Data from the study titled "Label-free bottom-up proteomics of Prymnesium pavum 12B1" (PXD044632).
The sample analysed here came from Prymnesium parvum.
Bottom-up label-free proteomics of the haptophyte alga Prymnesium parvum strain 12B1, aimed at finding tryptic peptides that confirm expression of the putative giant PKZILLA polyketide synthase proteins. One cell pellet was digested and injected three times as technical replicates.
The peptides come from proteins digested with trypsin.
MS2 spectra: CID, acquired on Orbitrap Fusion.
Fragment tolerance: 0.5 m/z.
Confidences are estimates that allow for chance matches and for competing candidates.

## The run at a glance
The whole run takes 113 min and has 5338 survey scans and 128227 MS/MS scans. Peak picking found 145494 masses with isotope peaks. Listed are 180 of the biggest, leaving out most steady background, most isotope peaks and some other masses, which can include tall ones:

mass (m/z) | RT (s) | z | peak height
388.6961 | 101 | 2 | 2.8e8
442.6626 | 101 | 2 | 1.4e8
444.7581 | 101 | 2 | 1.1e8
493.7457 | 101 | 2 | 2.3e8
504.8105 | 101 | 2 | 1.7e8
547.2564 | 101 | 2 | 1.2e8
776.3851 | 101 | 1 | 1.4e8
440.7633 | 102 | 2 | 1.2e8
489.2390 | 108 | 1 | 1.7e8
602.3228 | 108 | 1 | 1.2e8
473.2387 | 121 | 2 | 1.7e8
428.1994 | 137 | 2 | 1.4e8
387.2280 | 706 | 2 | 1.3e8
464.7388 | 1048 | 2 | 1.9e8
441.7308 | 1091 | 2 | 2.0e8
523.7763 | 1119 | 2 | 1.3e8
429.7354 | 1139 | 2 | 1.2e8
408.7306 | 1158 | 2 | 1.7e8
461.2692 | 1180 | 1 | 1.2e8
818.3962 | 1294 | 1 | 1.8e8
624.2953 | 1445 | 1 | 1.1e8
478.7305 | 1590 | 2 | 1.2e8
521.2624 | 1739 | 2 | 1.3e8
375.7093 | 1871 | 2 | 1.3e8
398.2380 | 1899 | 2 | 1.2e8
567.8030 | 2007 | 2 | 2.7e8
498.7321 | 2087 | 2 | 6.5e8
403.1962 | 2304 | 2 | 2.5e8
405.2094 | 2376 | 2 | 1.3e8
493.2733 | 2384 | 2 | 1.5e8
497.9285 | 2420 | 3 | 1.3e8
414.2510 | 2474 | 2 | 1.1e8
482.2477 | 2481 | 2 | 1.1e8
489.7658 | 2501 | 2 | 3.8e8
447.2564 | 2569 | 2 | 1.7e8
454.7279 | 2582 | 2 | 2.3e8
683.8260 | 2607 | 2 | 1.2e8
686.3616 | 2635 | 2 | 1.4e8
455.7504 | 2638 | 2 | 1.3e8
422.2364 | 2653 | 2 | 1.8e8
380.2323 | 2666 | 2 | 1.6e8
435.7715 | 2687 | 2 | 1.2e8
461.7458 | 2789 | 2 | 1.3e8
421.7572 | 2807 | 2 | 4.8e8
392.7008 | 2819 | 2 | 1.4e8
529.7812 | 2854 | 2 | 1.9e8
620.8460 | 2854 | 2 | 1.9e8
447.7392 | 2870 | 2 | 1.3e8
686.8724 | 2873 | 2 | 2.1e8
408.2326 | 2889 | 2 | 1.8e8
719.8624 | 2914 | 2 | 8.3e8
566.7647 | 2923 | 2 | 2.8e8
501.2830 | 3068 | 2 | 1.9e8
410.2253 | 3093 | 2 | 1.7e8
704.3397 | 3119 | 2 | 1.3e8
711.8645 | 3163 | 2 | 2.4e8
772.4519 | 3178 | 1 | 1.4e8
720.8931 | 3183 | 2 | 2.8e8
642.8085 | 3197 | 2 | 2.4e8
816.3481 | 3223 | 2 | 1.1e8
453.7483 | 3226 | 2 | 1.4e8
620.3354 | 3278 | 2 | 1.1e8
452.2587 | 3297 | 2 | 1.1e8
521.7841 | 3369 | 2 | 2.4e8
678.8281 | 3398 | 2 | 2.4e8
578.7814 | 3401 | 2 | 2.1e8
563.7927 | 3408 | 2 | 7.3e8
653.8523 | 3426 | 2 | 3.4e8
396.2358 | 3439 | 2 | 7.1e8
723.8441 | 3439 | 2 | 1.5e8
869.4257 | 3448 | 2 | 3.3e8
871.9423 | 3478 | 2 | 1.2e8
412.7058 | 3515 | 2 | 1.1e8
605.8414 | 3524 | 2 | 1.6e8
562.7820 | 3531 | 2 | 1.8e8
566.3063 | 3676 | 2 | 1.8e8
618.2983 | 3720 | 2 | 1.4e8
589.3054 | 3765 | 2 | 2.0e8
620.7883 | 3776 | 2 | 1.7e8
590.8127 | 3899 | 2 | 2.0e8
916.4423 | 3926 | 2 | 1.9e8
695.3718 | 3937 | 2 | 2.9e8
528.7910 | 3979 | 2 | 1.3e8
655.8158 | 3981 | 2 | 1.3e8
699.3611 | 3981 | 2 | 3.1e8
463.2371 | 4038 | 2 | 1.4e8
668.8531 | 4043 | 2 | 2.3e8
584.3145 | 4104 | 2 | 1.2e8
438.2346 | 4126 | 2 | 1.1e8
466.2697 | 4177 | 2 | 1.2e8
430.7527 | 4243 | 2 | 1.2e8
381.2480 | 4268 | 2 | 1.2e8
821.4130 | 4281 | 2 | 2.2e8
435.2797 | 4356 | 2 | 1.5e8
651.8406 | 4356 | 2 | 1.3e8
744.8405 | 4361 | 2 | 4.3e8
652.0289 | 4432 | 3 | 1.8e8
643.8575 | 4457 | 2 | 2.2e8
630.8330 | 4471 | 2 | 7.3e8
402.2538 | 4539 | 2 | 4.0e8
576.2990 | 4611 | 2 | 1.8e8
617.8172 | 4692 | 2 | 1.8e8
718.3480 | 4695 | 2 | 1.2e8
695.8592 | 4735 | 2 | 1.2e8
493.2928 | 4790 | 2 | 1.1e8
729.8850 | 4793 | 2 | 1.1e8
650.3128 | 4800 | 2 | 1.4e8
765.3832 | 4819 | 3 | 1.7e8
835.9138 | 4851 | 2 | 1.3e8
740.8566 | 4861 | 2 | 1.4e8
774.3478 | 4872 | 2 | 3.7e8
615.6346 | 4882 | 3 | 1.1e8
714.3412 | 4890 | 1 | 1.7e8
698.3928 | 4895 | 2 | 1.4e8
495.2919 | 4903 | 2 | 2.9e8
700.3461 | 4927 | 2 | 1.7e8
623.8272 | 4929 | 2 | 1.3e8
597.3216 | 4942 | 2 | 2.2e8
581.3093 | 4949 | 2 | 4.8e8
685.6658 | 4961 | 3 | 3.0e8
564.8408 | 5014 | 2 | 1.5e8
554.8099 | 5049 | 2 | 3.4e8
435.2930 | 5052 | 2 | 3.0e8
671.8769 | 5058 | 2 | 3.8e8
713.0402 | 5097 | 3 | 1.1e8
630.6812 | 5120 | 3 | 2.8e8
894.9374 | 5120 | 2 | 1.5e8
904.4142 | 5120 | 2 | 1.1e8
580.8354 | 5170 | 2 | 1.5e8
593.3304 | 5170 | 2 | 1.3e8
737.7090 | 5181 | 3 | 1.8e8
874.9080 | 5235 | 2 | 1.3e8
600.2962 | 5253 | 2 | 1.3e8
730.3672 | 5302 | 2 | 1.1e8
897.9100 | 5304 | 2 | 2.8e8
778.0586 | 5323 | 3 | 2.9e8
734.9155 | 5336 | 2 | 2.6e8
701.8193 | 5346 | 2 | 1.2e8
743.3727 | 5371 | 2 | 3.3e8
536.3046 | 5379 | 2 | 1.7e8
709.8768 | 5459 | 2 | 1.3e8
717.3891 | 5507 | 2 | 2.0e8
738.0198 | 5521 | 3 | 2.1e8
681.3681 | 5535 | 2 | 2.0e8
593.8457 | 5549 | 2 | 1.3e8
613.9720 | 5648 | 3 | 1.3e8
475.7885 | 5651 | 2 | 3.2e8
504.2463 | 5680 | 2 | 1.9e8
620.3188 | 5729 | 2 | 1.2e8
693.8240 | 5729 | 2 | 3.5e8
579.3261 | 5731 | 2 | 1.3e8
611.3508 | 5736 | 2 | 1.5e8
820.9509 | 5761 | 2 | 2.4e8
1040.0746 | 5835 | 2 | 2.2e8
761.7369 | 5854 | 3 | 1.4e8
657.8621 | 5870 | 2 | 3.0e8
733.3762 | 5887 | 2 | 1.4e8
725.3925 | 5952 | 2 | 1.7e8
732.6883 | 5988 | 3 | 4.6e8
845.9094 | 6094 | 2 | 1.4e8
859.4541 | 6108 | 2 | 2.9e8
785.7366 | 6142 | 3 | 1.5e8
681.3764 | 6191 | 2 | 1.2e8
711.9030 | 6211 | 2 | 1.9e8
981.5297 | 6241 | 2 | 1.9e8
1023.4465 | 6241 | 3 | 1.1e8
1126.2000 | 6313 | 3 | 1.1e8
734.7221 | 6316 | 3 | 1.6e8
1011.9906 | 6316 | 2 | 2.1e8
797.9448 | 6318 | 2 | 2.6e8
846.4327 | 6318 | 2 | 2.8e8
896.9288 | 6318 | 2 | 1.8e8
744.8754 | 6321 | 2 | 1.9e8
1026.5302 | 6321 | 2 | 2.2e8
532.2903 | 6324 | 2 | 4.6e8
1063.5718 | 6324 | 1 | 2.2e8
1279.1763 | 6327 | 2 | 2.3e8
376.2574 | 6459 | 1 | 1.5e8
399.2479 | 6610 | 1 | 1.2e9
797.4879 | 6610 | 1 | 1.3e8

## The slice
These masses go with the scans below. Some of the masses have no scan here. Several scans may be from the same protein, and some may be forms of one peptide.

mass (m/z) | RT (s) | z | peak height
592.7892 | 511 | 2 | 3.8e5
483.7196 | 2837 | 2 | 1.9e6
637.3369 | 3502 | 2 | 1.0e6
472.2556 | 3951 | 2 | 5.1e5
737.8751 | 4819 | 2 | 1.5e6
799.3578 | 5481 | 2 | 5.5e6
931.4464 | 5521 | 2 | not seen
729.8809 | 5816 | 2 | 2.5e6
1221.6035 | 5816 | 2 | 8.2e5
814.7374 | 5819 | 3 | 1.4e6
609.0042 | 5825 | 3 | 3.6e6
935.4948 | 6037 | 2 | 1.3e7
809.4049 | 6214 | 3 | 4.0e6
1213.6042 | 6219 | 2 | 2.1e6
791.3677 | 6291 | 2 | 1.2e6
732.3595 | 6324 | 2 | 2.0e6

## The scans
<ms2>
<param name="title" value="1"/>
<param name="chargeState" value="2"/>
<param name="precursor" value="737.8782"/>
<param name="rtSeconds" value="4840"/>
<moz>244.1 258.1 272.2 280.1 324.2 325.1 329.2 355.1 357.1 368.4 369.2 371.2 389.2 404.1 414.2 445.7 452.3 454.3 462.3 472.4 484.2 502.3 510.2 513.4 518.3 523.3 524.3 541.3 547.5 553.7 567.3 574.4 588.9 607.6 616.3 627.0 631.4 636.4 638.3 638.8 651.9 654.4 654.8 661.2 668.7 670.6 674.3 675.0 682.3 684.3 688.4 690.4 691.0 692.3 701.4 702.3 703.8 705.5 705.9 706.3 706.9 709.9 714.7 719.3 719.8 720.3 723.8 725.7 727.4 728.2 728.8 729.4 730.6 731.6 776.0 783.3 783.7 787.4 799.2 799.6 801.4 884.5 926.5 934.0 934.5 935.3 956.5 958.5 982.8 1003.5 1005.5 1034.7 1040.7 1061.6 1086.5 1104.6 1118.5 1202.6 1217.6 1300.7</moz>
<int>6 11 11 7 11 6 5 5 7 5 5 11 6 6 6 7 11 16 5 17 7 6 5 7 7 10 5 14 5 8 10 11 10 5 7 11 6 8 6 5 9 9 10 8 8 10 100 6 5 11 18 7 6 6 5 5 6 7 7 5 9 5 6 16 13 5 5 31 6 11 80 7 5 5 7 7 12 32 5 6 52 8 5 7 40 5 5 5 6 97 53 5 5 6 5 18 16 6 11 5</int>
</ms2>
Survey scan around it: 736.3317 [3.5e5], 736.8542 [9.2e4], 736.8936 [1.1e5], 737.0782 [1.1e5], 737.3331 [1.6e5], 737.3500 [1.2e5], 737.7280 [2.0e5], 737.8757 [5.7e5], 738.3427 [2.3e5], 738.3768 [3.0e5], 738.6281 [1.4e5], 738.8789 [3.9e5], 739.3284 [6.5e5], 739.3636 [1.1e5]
Top hit: GSVILAM[+15.9949]LPDTGER
How sure: 99%
From: Tryptophan synthase beta chain-like PALP domain-containing protein (AB1Y20_009742, A0AB34K5D7)
Peak assignments: 244.1 [b3]; 329.2 [a4]; 357.1 [b4]; 452.3 [b5-18]; 462.3 [y4]; 513.4 [a6]; 523.3 [b6-18]; 541.3 [b6]; 616.3 [y11(2+)]; 674.3 [y6]; 688.4 [b7]; 728.8 [prec-18(2+)]; 787.4 [y7]; 801.4 [b8]; 934.5 [y8]; 1005.5 [y9]; 1086.5 [a11]; 1118.5 [y10]; 1300.7 [b13]

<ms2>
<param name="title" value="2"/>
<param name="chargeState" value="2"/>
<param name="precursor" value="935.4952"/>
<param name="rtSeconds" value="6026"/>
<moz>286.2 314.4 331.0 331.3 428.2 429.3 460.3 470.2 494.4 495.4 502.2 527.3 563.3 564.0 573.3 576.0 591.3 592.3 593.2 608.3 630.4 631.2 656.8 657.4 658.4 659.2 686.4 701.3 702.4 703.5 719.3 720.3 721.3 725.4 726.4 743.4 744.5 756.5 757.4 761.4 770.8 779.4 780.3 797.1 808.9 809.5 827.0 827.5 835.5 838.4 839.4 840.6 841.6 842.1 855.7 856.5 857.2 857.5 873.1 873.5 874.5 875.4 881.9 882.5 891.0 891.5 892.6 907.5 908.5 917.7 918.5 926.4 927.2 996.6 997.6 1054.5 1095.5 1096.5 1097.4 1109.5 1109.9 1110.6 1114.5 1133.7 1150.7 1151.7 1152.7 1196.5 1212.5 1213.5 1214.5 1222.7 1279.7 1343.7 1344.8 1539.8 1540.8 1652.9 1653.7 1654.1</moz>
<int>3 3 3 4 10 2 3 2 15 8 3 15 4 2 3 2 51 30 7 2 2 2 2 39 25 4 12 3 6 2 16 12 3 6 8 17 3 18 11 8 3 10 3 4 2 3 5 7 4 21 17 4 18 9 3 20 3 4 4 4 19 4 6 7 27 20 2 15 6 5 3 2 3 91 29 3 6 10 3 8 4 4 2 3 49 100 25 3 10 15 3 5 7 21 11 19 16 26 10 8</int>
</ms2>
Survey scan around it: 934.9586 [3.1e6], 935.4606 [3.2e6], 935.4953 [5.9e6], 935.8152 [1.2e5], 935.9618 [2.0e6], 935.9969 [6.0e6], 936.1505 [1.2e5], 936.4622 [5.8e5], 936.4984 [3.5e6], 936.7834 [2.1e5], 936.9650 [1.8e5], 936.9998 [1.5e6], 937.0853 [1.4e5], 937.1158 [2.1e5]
Top hit: STPSFQLLPDKEPVLQA
How sure: 99%
From: Tryptophan synthase beta chain-like PALP domain-containing protein (AB1Y20_009742, A0AB34K5D7)
Peak assignments: 286.2 [b3]; 331.3 [y3]; 502.2 [b5-18]; 527.3 [y5]; 630.4 [b6-18]; 743.4 [b7-18]; 761.4 [b7]; 841.6 [y15(2+)]; 856.5 [b8-18]; 874.5 [b8]; 875.4 [b8 13C]; 882.5 [y8-17]; 891.0 [b16(2+)]; 996.6 [y9]; 997.6 [y9 13C]; 1109.5 [y10]; 1222.7 [y11]; 1343.7 [b12]; 1344.8 [b12 13C]; 1539.8 [b14]; 1540.8 [b14 13C]; 1652.9 [b15]

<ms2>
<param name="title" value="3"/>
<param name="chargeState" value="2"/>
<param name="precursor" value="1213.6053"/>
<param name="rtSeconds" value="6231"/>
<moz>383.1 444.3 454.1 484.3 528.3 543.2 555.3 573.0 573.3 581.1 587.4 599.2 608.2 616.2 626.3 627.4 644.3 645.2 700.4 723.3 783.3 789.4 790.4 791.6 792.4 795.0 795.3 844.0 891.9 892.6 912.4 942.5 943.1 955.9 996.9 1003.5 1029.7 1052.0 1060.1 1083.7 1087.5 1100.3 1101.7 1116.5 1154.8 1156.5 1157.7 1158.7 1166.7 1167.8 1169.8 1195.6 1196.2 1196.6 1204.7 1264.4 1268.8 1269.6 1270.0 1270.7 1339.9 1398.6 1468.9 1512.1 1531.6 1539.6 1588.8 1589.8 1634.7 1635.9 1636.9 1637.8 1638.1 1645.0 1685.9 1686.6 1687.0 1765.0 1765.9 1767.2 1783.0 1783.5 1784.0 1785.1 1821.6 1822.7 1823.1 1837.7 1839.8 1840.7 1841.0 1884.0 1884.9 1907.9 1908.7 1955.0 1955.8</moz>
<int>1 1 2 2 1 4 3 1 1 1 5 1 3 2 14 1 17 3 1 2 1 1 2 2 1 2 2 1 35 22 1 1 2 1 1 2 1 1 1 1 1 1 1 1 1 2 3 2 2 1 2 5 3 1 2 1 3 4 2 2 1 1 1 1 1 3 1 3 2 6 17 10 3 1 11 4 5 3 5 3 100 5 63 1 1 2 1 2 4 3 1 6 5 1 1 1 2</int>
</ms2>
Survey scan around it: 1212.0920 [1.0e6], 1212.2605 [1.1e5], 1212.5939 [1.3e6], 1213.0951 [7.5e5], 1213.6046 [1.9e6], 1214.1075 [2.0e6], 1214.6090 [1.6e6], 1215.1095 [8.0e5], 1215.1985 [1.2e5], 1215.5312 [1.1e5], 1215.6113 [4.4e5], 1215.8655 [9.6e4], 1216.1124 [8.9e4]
Top hit: EEAAAATPPPPVEYSESLPMLVK
How sure: 90%
From: Uncharacterized protein (AB1Y20_002454, A0AB34JB50)
Peak assignments: 543.2 [b6]; 587.4 [y5]; 626.3 [b7-18]; 627.4 [b7-18 13C]; 644.3 [b7]; 645.2 [b7 13C]; 795.0 [y14(2+)]; 891.9 [y16(2+)]; 1685.9 [y15]; 1765.0 [y16-18]; 1765.9 [y16-17]; 1783.0 [y16]; 1839.8 [b18]; 1840.7 [b18 13C]; 1884.0 [y17]; 1884.9 [y17 13C]

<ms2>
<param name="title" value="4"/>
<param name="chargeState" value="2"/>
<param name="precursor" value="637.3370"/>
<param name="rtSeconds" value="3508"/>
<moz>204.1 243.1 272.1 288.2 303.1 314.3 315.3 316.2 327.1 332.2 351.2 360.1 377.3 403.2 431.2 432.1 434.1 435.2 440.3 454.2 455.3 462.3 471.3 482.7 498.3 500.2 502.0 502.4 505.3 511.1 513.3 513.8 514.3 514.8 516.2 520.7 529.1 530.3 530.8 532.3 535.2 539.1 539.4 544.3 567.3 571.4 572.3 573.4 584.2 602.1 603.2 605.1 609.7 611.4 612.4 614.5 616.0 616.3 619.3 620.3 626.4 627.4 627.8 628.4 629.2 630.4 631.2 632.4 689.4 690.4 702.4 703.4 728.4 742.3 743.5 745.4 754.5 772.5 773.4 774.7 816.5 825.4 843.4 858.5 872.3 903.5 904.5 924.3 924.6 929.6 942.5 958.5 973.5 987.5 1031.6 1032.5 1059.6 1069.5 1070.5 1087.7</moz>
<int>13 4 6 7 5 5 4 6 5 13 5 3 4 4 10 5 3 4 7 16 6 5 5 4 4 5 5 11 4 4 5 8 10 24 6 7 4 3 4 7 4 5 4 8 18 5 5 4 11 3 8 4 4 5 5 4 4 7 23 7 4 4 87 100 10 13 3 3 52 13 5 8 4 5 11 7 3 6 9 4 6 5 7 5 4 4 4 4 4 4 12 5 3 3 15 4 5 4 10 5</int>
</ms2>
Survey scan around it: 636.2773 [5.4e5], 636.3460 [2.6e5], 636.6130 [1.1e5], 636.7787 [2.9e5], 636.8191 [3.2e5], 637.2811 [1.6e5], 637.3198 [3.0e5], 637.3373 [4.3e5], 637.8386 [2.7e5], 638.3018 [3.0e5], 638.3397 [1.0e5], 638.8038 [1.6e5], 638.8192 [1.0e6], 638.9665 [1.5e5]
Top hit: SVESQLQAVQGK
How sure: 99%
From: Polycystin domain-containing protein (AB1Y20_013341, A0AB34IKE0)
Peak assignments: 204.1 [y2]; 288.2 [a3]; 316.2 [b3]; 332.2 [y3]; 403.2 [b4]; 431.2 [y4]; 502.4 [y5]; 514.3 [b5-17]; 544.3 [y10(2+)]; 626.4 [b6-18]; 628.4 [prec-18(2+)]; 630.4 [y6]; 631.2 [y6 13C]; 743.5 [y7]; 754.5 [b7-18]; 772.5 [b7]; 825.4 [b8-18]; 843.4 [b8]; 942.5 [b9]; 958.5 [y9]; 1070.5 [b10]

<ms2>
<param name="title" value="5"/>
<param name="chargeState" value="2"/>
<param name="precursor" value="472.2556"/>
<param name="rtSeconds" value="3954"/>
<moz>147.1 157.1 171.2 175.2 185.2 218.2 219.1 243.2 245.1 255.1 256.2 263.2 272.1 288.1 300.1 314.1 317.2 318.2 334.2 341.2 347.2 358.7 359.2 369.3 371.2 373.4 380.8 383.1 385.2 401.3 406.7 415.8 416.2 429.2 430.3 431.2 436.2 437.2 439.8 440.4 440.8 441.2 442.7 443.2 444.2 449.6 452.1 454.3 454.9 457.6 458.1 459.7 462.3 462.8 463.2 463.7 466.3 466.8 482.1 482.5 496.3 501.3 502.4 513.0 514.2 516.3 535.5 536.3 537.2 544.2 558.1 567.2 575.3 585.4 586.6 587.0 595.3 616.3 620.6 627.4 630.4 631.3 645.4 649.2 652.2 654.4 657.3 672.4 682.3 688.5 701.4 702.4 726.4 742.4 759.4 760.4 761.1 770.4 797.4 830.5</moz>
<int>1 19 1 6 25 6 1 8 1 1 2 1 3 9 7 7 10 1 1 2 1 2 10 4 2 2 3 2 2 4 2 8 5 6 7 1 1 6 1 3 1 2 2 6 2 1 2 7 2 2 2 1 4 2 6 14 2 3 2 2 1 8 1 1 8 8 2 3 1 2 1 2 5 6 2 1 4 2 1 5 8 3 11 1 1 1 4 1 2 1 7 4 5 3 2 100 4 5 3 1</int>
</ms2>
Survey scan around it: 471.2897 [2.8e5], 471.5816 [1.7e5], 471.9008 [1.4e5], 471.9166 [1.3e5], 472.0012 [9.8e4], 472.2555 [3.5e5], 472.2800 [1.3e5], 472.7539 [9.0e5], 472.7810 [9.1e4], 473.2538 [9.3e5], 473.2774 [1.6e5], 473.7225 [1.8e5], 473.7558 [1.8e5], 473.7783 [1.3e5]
Top hit: [+42.0106]-AEAEAIVAK
How sure: 99%
From: Amine oxidase (AB1Y20_000209, A0AB34K9B1)
Peak assignments: 218.2 [y2]; 243.2 [b2]; 314.1 [b3]; 317.2 [y3]; 415.8 [y8(2+)]; 430.3 [y4]; 431.2 [y4 13C]; 443.2 [b4]; 501.3 [y5]; 502.4 [y5 13C]; 514.2 [b5]; 627.4 [b6]; 630.4 [y6]; 631.3 [y6 13C]; 701.4 [y7]; 726.4 [b7]; 797.4 [b8]

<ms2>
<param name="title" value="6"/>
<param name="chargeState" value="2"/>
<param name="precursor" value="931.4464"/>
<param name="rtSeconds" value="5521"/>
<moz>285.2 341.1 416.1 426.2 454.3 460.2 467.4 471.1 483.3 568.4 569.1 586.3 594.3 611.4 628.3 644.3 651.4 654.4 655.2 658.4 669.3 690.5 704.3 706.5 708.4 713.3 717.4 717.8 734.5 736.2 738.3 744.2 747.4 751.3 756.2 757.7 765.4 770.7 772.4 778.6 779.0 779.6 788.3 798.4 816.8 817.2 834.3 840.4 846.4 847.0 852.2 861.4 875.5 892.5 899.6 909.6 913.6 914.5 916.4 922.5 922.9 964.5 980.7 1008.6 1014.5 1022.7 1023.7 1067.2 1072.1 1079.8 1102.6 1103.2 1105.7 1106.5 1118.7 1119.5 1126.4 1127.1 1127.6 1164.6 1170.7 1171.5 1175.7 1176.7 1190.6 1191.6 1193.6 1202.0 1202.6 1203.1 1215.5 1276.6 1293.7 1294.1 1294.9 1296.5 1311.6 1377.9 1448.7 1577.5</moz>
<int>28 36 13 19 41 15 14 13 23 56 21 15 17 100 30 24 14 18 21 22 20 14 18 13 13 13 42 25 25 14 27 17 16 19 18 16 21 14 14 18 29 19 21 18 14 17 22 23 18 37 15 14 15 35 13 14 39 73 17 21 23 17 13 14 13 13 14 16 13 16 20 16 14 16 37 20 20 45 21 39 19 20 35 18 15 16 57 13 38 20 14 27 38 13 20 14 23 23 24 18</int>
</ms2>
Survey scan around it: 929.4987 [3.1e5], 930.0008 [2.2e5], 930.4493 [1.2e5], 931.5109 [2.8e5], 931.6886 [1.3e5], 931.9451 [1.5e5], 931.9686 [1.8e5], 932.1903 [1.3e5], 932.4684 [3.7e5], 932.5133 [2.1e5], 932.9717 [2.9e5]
Top hit: FHEATTGPEILDAFEGK
How sure: 99%
From: Tryptophan synthase beta chain-like PALP domain-containing protein (AB1Y20_009742, A0AB34K5D7)
Peak assignments: 285.2 [b2]; 467.4 [b4-18]; 568.4 [b5-18]; 586.3 [b5]; 669.3 [b6-18]; 744.2 [b7]; 779.6 [y7]; 875.5 [y8-17]; 892.5 [y8]; 922.5 [prec-18(2+)]; 1118.7 [y10]; 1119.5 [y10 13C]; 1175.7 [y11]; 1176.7 [y11 13C]; 1276.6 [y12]; 1293.7 [b12-18]; 1311.6 [b12]; 1377.9 [y13]; 1448.7 [y14]

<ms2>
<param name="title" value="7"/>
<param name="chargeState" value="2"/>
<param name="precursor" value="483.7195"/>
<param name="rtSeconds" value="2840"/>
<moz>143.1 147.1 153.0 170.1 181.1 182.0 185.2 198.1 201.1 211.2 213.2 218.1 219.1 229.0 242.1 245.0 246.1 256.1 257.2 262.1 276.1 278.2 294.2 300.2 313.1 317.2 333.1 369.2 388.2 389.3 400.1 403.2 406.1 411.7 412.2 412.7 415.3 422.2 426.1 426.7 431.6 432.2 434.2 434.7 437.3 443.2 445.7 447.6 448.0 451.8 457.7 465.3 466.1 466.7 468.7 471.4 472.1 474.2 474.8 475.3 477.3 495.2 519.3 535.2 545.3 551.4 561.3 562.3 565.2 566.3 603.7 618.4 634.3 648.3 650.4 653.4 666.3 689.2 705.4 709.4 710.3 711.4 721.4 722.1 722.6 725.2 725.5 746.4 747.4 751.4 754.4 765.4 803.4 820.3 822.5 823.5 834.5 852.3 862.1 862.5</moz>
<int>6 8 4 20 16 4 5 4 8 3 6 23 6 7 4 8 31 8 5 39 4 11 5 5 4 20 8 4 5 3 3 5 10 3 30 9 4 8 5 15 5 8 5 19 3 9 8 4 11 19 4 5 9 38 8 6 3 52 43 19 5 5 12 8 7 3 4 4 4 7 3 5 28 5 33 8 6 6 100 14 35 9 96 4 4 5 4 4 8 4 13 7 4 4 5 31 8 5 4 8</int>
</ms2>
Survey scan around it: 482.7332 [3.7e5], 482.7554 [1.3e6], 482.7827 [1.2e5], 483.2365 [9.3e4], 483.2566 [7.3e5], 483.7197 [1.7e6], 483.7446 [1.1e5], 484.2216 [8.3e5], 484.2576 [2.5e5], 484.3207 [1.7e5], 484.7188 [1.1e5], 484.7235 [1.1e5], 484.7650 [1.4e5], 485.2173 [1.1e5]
Top hit: NMADLQM[+15.9949]K
How sure: 70%
Also possible: NM[+15.9949]ADLQMK (prob. 25%)
From: Uncharacterized protein (AB1Y20_002454, A0AB34JB50)
Peak assignments (first sequence): 147.1 [y1]; 218.1 [a2]; 246.1 [b2]; 294.2 [y2]; 300.2 [b3-17]; 317.2 [b3]; 422.2 [y3]; 426.7 [y7(2+)]; 432.2 [b4]; 474.2 [prec-18(2+)]; 535.2 [y4]; 545.3 [b5]; 650.4 [y5]; 721.4 [y6]; 803.4 [b7-17]; 820.3 [b7]; 834.5 [y7-18]; 852.3 [y7]

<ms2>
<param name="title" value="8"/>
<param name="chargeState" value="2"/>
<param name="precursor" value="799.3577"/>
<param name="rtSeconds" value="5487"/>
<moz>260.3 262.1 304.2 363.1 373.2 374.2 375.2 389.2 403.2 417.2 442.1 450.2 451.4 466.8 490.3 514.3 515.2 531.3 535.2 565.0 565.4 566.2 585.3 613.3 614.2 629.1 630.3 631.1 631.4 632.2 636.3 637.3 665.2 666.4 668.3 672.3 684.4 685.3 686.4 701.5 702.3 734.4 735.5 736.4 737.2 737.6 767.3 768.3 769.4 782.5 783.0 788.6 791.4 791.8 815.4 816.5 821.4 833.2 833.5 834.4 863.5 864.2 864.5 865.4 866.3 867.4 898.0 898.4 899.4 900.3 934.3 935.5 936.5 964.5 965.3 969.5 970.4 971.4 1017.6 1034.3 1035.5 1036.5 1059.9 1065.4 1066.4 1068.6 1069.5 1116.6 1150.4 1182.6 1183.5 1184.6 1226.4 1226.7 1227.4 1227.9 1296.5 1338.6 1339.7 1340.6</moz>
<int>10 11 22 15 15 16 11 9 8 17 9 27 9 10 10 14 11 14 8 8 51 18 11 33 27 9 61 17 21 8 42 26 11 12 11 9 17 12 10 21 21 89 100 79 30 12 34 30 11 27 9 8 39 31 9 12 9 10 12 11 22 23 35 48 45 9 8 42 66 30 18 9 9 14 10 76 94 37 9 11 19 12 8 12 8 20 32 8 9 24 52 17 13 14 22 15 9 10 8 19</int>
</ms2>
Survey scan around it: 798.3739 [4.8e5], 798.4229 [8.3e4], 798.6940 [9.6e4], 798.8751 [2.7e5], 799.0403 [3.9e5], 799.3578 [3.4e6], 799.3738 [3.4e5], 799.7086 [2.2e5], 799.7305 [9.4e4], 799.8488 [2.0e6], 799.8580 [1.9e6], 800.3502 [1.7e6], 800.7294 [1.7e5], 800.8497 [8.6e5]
Top hit: C[+57.0215]VIC[+57.0215]MAEPFSVER
How sure: 90%
From: Tryptophan synthase beta chain-like PALP domain-containing protein (AB1Y20_009742, A0AB34K5D7)
Peak assignments: 260.3 [b2]; 304.2 [y2]; 373.2 [b3]; 490.3 [y4]; 613.3 [y10(2+)]; 734.4 [y6]; 735.5 [b6]; 863.5 [y7]; 864.5 [b7]; 1338.6 [y11]; 1339.7 [y11 13C]

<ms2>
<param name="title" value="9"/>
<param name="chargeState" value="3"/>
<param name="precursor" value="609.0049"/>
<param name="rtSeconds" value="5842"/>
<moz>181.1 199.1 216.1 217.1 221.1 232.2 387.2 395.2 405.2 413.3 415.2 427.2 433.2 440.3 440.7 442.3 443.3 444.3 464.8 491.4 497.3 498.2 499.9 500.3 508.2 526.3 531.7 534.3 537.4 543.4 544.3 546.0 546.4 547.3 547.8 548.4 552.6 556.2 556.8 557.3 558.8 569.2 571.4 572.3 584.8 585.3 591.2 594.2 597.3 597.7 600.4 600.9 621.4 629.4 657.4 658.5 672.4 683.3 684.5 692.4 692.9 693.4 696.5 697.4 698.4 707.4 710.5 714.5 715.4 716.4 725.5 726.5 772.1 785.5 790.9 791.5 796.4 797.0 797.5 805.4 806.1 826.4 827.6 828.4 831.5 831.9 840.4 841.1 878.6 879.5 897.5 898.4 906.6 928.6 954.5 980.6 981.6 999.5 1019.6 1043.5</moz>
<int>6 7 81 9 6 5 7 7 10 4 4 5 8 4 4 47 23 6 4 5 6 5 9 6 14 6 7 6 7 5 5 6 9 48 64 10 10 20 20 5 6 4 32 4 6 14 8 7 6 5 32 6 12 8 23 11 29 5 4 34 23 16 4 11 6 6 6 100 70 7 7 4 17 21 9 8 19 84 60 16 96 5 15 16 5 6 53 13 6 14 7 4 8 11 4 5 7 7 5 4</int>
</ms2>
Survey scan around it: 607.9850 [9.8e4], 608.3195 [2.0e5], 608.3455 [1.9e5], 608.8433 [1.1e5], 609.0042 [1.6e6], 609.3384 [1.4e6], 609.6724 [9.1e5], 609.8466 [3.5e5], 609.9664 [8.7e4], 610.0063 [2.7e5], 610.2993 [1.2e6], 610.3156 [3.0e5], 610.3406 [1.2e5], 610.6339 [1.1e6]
Top hit: SQPLADITATIGNTPVVK
How sure: 99%
From: Tryptophan synthase beta chain-like PALP domain-containing protein (AB1Y20_009742, A0AB34K5D7)
Peak assignments: 216.1 [b2]; 442.3 [y4]; 464.8 [y9(2+)]; 497.3 [b5]; 499.9 [b10(2+)]; 543.4 [y5]; 547.3 [b11-18(2+)]; 556.2 [b11(2+)]; 585.3 [b12(2+)]; 657.4 [y6]; 658.5 [y6 13C]; 692.4 [b14(2+)]; 697.4 [y7-17 or a7]; 707.4 [b7-18]; 714.5 [y7]; 725.5 [b7]; 790.9 [b16(2+)]; 796.4 [y16-18(2+)]; 805.4 [y16(2+)]; 826.4 [b8]; 827.6 [y8]; 840.4 [b17(2+)]; 879.5 [b9-18]; 897.5 [b9]; 898.4 [b9 13C]; 928.6 [y9]; 999.5 [y10]

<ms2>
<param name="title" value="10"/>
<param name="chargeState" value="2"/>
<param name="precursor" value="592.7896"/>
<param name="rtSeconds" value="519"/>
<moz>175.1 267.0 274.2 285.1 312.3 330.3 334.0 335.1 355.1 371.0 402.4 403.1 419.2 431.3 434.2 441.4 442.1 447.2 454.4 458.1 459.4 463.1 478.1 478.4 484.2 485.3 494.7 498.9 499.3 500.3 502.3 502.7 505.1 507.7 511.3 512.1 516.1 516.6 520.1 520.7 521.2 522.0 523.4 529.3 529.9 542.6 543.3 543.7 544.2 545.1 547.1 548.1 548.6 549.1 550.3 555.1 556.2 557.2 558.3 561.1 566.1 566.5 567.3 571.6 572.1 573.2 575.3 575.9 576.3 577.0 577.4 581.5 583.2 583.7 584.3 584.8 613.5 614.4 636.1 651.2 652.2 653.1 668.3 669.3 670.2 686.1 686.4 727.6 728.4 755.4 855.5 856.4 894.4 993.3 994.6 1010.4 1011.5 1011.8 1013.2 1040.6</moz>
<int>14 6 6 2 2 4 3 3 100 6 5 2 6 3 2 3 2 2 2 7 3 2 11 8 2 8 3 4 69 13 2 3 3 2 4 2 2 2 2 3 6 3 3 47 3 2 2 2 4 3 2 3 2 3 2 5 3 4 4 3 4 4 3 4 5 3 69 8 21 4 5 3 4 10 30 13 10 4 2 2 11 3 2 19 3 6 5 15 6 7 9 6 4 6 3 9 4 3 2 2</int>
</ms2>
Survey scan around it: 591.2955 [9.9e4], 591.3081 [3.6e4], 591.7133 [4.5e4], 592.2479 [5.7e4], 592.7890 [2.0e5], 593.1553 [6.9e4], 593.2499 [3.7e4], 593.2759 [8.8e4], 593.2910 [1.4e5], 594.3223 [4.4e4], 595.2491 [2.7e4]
Top hit: GSANQNNPQVR
How sure: 99%
From: Polycystin domain-containing protein (AB1Y20_013341, A0AB34IKE0)
Peak assignments: 175.1 [y1]; 274.2 [y2]; 330.3 [b4]; 458.1 [b5]; 499.3 [y4]; 500.3 [y4 13C]; 572.1 [b6]; 583.7 [prec-18(2+)]; 613.5 [y5]; 614.4 [y5 13C]; 668.3 [b7-18]; 669.3 [b7-17]; 670.2 [b7-17 13C]; 686.4 [b7]; 727.6 [y6]; 728.4 [y6 13C]; 855.5 [y7]; 894.4 [b9-17]; 1010.4 [b10]; 1011.5 [b10 13C]

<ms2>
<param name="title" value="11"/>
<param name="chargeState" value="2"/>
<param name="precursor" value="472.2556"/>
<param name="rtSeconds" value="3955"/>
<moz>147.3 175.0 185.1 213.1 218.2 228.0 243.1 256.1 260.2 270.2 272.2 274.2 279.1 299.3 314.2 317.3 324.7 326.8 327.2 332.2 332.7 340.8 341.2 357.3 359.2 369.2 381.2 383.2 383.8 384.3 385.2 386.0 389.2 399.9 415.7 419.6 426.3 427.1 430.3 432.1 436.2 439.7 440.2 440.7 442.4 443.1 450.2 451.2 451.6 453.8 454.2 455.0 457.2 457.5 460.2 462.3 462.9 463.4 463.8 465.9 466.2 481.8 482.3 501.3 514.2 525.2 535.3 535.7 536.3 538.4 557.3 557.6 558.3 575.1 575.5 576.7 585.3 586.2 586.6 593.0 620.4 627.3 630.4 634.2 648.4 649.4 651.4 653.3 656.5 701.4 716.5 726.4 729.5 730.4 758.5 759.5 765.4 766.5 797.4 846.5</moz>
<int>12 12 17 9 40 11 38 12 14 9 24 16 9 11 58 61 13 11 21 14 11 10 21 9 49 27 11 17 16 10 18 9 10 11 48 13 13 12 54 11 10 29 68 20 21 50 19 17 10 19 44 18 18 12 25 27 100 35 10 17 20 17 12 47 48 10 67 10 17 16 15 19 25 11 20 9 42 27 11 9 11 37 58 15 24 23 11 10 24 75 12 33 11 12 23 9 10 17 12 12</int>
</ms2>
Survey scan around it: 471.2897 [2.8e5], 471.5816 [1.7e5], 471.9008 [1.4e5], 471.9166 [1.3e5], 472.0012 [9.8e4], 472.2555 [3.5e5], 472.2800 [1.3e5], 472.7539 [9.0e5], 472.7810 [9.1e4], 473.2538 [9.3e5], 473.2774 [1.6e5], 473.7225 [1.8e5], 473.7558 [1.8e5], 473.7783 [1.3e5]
The same precursor as scan 5 and at about the same time. The peaks in common include scan 5's b8, y2, y3, y4, y5, y6, y7 and y8(2+).
Top hit: [+42.0106]-AEAEAIVAK
How sure: 99%
From: Amine oxidase (AB1Y20_000209, A0AB34K9B1)
Peak assignments: 147.3 [y1]; 218.2 [y2]; 243.1 [b2]; 314.2 [b3]; 317.3 [y3]; 415.7 [y8(2+)]; 430.3 [y4]; 443.1 [b4]; 463.4 [prec-18(2+)]; 501.3 [y5]; 514.2 [b5]; 627.3 [b6]; 630.4 [y6]; 701.4 [y7]; 726.4 [b7]; 797.4 [b8]

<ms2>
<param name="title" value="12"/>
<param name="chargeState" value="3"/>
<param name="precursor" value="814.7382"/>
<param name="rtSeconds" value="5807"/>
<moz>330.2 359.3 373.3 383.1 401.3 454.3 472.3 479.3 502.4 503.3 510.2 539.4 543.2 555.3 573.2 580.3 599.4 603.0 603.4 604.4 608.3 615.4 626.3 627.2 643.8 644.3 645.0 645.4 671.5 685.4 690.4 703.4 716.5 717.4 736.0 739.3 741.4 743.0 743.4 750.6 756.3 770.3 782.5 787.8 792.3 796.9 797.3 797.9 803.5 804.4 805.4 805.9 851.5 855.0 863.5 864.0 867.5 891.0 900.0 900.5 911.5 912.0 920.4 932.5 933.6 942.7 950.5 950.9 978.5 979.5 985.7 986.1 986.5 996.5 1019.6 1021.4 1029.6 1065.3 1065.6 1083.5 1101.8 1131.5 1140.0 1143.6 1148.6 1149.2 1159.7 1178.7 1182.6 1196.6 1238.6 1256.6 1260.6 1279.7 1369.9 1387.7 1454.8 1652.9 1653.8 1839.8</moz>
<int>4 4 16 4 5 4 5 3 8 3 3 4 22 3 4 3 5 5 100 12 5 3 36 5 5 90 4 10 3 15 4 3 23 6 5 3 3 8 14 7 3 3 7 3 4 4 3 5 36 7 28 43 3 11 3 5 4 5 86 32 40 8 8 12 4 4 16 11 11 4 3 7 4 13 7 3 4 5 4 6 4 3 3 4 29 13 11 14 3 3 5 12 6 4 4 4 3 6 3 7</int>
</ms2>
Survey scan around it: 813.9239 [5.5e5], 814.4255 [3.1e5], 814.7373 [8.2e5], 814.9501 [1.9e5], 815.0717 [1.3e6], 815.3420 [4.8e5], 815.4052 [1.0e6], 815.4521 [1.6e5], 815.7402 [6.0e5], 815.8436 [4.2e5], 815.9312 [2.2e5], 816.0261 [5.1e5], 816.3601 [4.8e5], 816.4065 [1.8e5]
Relative to scan 3, the neutral mass is about 16.00 Da heavier. Recurring here: that scan's b6, b7 and b18. Moved by the same mass, divided by the ion's charge: scan 3's y5 to 603.4, y16(2+) to 900.0.
Top hit: EEAAAATPPPPVEYSESLPM[+15.9949]LVK
How sure: 95%
From: Uncharacterized protein (AB1Y20_002454, A0AB34JB50)
Peak assignments: 330.2 [b3]; 359.3 [y3]; 373.3 [a4]; 383.1 [b4-18]; 401.3 [b4]; 454.3 [b5-18]; 472.3 [b5]; 543.2 [b6]; 603.4 [y5]; 604.4 [y5 13C]; 626.3 [b7-18]; 627.2 [b7-18 13C]; 644.3 [b7]; 716.5 [y6]; 717.4 [y6 13C]; 741.4 [b8]; 803.5 [y7]; 804.4 [y7 13C]; 851.5 [y15(2+)]; 855.0 [b17-18(2+)]; 864.0 [b17(2+)]; 900.0 [y16(2+)]; 911.5 [b18-18(2+)]; 920.4 [b18(2+)]; 932.5 [y8]; 933.6 [y8 13C]; 950.5 [y17(2+)]; 986.1 [y18(2+)]; 1019.6 [y9]; 1131.5 [b12]; 1182.6 [y10]; 1260.6 [b13]; 1839.8 [b18]

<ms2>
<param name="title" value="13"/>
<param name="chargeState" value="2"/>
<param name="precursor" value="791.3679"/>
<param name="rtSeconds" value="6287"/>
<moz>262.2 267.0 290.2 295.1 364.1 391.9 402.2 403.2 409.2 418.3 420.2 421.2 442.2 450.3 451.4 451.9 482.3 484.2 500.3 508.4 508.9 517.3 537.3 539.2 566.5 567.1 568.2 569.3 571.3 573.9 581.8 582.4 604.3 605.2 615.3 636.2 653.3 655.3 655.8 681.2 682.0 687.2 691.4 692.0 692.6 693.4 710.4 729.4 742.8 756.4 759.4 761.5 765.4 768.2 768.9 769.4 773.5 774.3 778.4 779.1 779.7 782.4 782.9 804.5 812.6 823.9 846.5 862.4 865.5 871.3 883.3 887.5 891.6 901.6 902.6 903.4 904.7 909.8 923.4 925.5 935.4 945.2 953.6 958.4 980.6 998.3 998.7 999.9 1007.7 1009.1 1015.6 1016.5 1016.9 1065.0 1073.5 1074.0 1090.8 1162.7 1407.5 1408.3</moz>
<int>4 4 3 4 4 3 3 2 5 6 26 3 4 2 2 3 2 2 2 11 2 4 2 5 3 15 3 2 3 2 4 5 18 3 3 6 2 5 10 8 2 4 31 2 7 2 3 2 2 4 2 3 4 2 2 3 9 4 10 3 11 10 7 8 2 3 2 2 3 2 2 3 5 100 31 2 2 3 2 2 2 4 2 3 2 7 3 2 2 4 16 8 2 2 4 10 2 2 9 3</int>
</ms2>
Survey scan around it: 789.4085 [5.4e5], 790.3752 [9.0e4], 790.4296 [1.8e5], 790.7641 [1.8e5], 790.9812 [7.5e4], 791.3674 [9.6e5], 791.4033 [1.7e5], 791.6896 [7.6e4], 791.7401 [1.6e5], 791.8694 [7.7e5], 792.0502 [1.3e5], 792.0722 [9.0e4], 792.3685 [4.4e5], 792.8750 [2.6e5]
Top hit: C[+39.9949]EFFNPLSSVKDR
How sure: 75%
From: Tryptophan synthase beta chain-like PALP domain-containing protein (AB1Y20_009742, A0AB34K5D7), if the peptide is right
Peak assignments: 290.2 [y2]; 402.2 [b3-18]; 418.3 [y3]; 420.2 [b3]; 421.2 [b3 13C]; 500.3 [y4-17]; 508.4 [y9(2+)]; 517.3 [y4]; 539.2 [a4]; 567.1 [b4]; 568.2 [b4 13C]; 604.3 [y5]; 605.2 [y5 13C]; 655.8 [y11(2+)]; 681.2 [b5]; 682.0 [b5 13C]; 691.4 [y6]; 778.4 [b6]; 782.4 [prec-18(2+)]; 804.5 [y7]; 901.6 [y8]; 902.6 [y8 13C]; 1015.6 [y9]; 1016.5 [y9 13C]; 1162.7 [y10]; 1407.5 [b12]

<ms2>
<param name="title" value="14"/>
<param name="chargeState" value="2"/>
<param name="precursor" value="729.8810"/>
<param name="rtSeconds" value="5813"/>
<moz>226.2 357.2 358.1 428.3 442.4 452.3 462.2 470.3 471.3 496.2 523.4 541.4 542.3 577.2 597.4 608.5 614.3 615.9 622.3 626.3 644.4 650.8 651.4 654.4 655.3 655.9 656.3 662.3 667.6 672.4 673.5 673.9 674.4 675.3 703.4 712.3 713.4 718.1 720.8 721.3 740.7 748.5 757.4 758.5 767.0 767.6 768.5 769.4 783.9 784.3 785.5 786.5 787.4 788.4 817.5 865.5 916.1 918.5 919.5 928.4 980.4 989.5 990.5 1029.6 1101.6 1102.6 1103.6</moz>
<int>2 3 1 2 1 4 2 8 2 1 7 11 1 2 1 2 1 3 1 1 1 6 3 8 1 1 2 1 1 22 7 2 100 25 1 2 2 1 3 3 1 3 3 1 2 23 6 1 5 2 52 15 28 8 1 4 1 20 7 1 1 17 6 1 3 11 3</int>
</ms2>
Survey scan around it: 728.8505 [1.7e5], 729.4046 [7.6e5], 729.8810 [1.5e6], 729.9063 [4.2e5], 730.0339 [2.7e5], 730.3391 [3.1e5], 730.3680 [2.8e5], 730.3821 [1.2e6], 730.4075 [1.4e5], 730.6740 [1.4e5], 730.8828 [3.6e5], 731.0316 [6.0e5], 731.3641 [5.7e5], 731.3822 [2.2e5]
Relative to scan 1, this peptide measures about 15.99 Da lighter. Recurring here: scan 1's b4, b6, y6 and y7. Shifted by that mass: scan 1's b7 to 672.4, b8 to 785.5, y8 to 918.5, y9 to 989.5, y10 to 1102.6.
Top hit: GSVILAMLPDTGER
How sure: 99%
From: Tryptophan synthase beta chain-like PALP domain-containing protein (AB1Y20_009742, A0AB34K5D7)
Peak assignments: 357.2 [b4]; 452.3 [b5-18]; 470.3 [b5]; 471.3 [b5 13C]; 523.4 [b6-18]; 541.4 [b6]; 542.3 [b6 13C]; 654.4 [b7-18]; 655.3 [b7-18 13C]; 672.4 [b7]; 673.5 [b7 13C]; 674.4 [y6]; 675.3 [y6 13C]; 757.4 [a8]; 767.6 [b8-18]; 768.5 [b8-18 13C]; 785.5 [b8]; 786.5 [b8 13C]; 787.4 [y7]; 788.4 [y7 13C]; 918.5 [y8]; 919.5 [y8 13C]; 989.5 [y9]; 990.5 [y9 13C]; 1102.6 [y10]; 1103.6 [y10 13C]

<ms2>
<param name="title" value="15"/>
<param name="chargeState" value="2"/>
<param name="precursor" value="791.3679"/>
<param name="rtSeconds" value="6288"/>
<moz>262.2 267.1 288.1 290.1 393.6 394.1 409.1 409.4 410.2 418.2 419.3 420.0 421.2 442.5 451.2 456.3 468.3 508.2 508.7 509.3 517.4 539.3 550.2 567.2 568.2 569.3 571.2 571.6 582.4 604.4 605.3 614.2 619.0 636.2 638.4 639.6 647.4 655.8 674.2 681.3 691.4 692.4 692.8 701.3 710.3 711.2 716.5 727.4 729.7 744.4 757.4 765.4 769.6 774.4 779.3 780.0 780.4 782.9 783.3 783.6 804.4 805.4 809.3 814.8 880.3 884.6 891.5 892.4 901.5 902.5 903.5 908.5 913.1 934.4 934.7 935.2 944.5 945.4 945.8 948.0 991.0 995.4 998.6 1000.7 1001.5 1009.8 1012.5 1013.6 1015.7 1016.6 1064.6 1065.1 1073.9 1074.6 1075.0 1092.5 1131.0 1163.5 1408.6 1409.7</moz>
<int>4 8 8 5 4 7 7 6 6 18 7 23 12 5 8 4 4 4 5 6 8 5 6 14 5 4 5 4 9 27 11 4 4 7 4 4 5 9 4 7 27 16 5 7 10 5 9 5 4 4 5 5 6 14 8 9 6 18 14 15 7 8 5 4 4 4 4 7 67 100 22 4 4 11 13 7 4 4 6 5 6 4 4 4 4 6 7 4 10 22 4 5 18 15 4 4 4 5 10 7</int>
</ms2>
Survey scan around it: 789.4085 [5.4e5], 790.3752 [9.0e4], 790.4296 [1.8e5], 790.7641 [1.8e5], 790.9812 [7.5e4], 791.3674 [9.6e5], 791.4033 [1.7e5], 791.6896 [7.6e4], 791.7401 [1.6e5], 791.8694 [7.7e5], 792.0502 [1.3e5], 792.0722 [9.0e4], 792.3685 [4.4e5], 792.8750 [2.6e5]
Top hit: C[+39.9949]EFFNPLSSVKDR
How sure: 75%
From: Tryptophan synthase beta chain-like PALP domain-containing protein (AB1Y20_009742, A0AB34K5D7), if the peptide is right
Peak assignments: 290.1 [y2]; 418.2 [y3]; 420.0 [b3]; 451.2 [y8(2+)]; 508.2 [y9(2+)]; 517.4 [y4]; 539.3 [a4]; 567.2 [b4]; 568.2 [b4 13C]; 604.4 [y5]; 605.3 [y5 13C]; 681.3 [b5]; 691.4 [y6]; 692.4 [y6 13C]; 804.4 [y7]; 891.5 [b7]; 901.5 [y8]; 998.6 [y9-17]; 1015.7 [y9]

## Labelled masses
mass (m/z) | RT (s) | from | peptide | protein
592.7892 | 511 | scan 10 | GSANQNNPQVR | Polycystin domain-containing protein (A0AB34IKE0)
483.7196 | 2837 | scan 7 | NMADLQM[+15.9949]K (site uncertain) | Uncharacterized protein (A0AB34JB50)
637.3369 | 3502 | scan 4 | SVESQLQAVQGK | Polycystin domain-containing protein (A0AB34IKE0)
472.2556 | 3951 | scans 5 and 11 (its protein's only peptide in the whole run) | [+42.0106]-AEAEAIVAK | Amine oxidase (A0AB34K9B1) (rests on one peptide)
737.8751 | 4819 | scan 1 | GSVILAM[+15.9949]LPDTGER | Tryptophan synthase beta chain-like PALP domain-containing protein (A0AB34K5D7)
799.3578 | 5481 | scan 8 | C[+57.0215]VIC[+57.0215]MAEPFSVER | Tryptophan synthase beta chain-like PALP domain-containing protein (A0AB34K5D7)
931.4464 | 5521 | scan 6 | FHEATTGPEILDAFEGK | Tryptophan synthase beta chain-like PALP domain-containing protein (A0AB34K5D7)
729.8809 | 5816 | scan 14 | GSVILAMLPDTGER | Tryptophan synthase beta chain-like PALP domain-containing protein (A0AB34K5D7)
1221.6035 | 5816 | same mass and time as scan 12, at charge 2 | EEAAAATPPPPVEYSESLPM[+15.9949]LVK | Uncharacterized protein (A0AB34JB50)
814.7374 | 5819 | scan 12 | EEAAAATPPPPVEYSESLPM[+15.9949]LVK | Uncharacterized protein (A0AB34JB50)
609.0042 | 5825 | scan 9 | SQPLADITATIGNTPVVK | Tryptophan synthase beta chain-like PALP domain-containing protein (A0AB34K5D7)
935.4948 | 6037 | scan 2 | STPSFQLLPDKEPVLQA | Tryptophan synthase beta chain-like PALP domain-containing protein (A0AB34K5D7)
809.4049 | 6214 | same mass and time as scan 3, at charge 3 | EEAAAATPPPPVEYSESLPMLVK | Uncharacterized protein (A0AB34JB50)
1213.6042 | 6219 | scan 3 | EEAAAATPPPPVEYSESLPMLVK | Uncharacterized protein (A0AB34JB50)
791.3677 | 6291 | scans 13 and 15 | C[+39.9949]EFFNPLSSVKDR (uncertain) | Tryptophan synthase beta chain-like PALP domain-containing protein (A0AB34K5D7), if the peptide is right
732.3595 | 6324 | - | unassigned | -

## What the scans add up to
- Scans 1, 2, 6, 8, 9 and 14: 5 peptides of Tryptophan synthase beta chain-like PALP domain-containing protein (AB1Y20_009742, A0AB34K5D7). These scans cover residues 35-52, 124-136, 186-202, 337-350 and 374-390 of its 390 residues. Scans 13 and 15 may belong here too.
- Scans 3, 7 and 12: 2 peptides of Uncharacterized protein (AB1Y20_002454, A0AB34JB50). These scans cover residues 37-59 and 177-184 of its 214 residues.
- Scans 4 and 10: 2 peptides of Polycystin domain-containing protein (AB1Y20_013341, A0AB34IKE0). These scans cover residues 413-423 and 452-463 of its 1542 residues.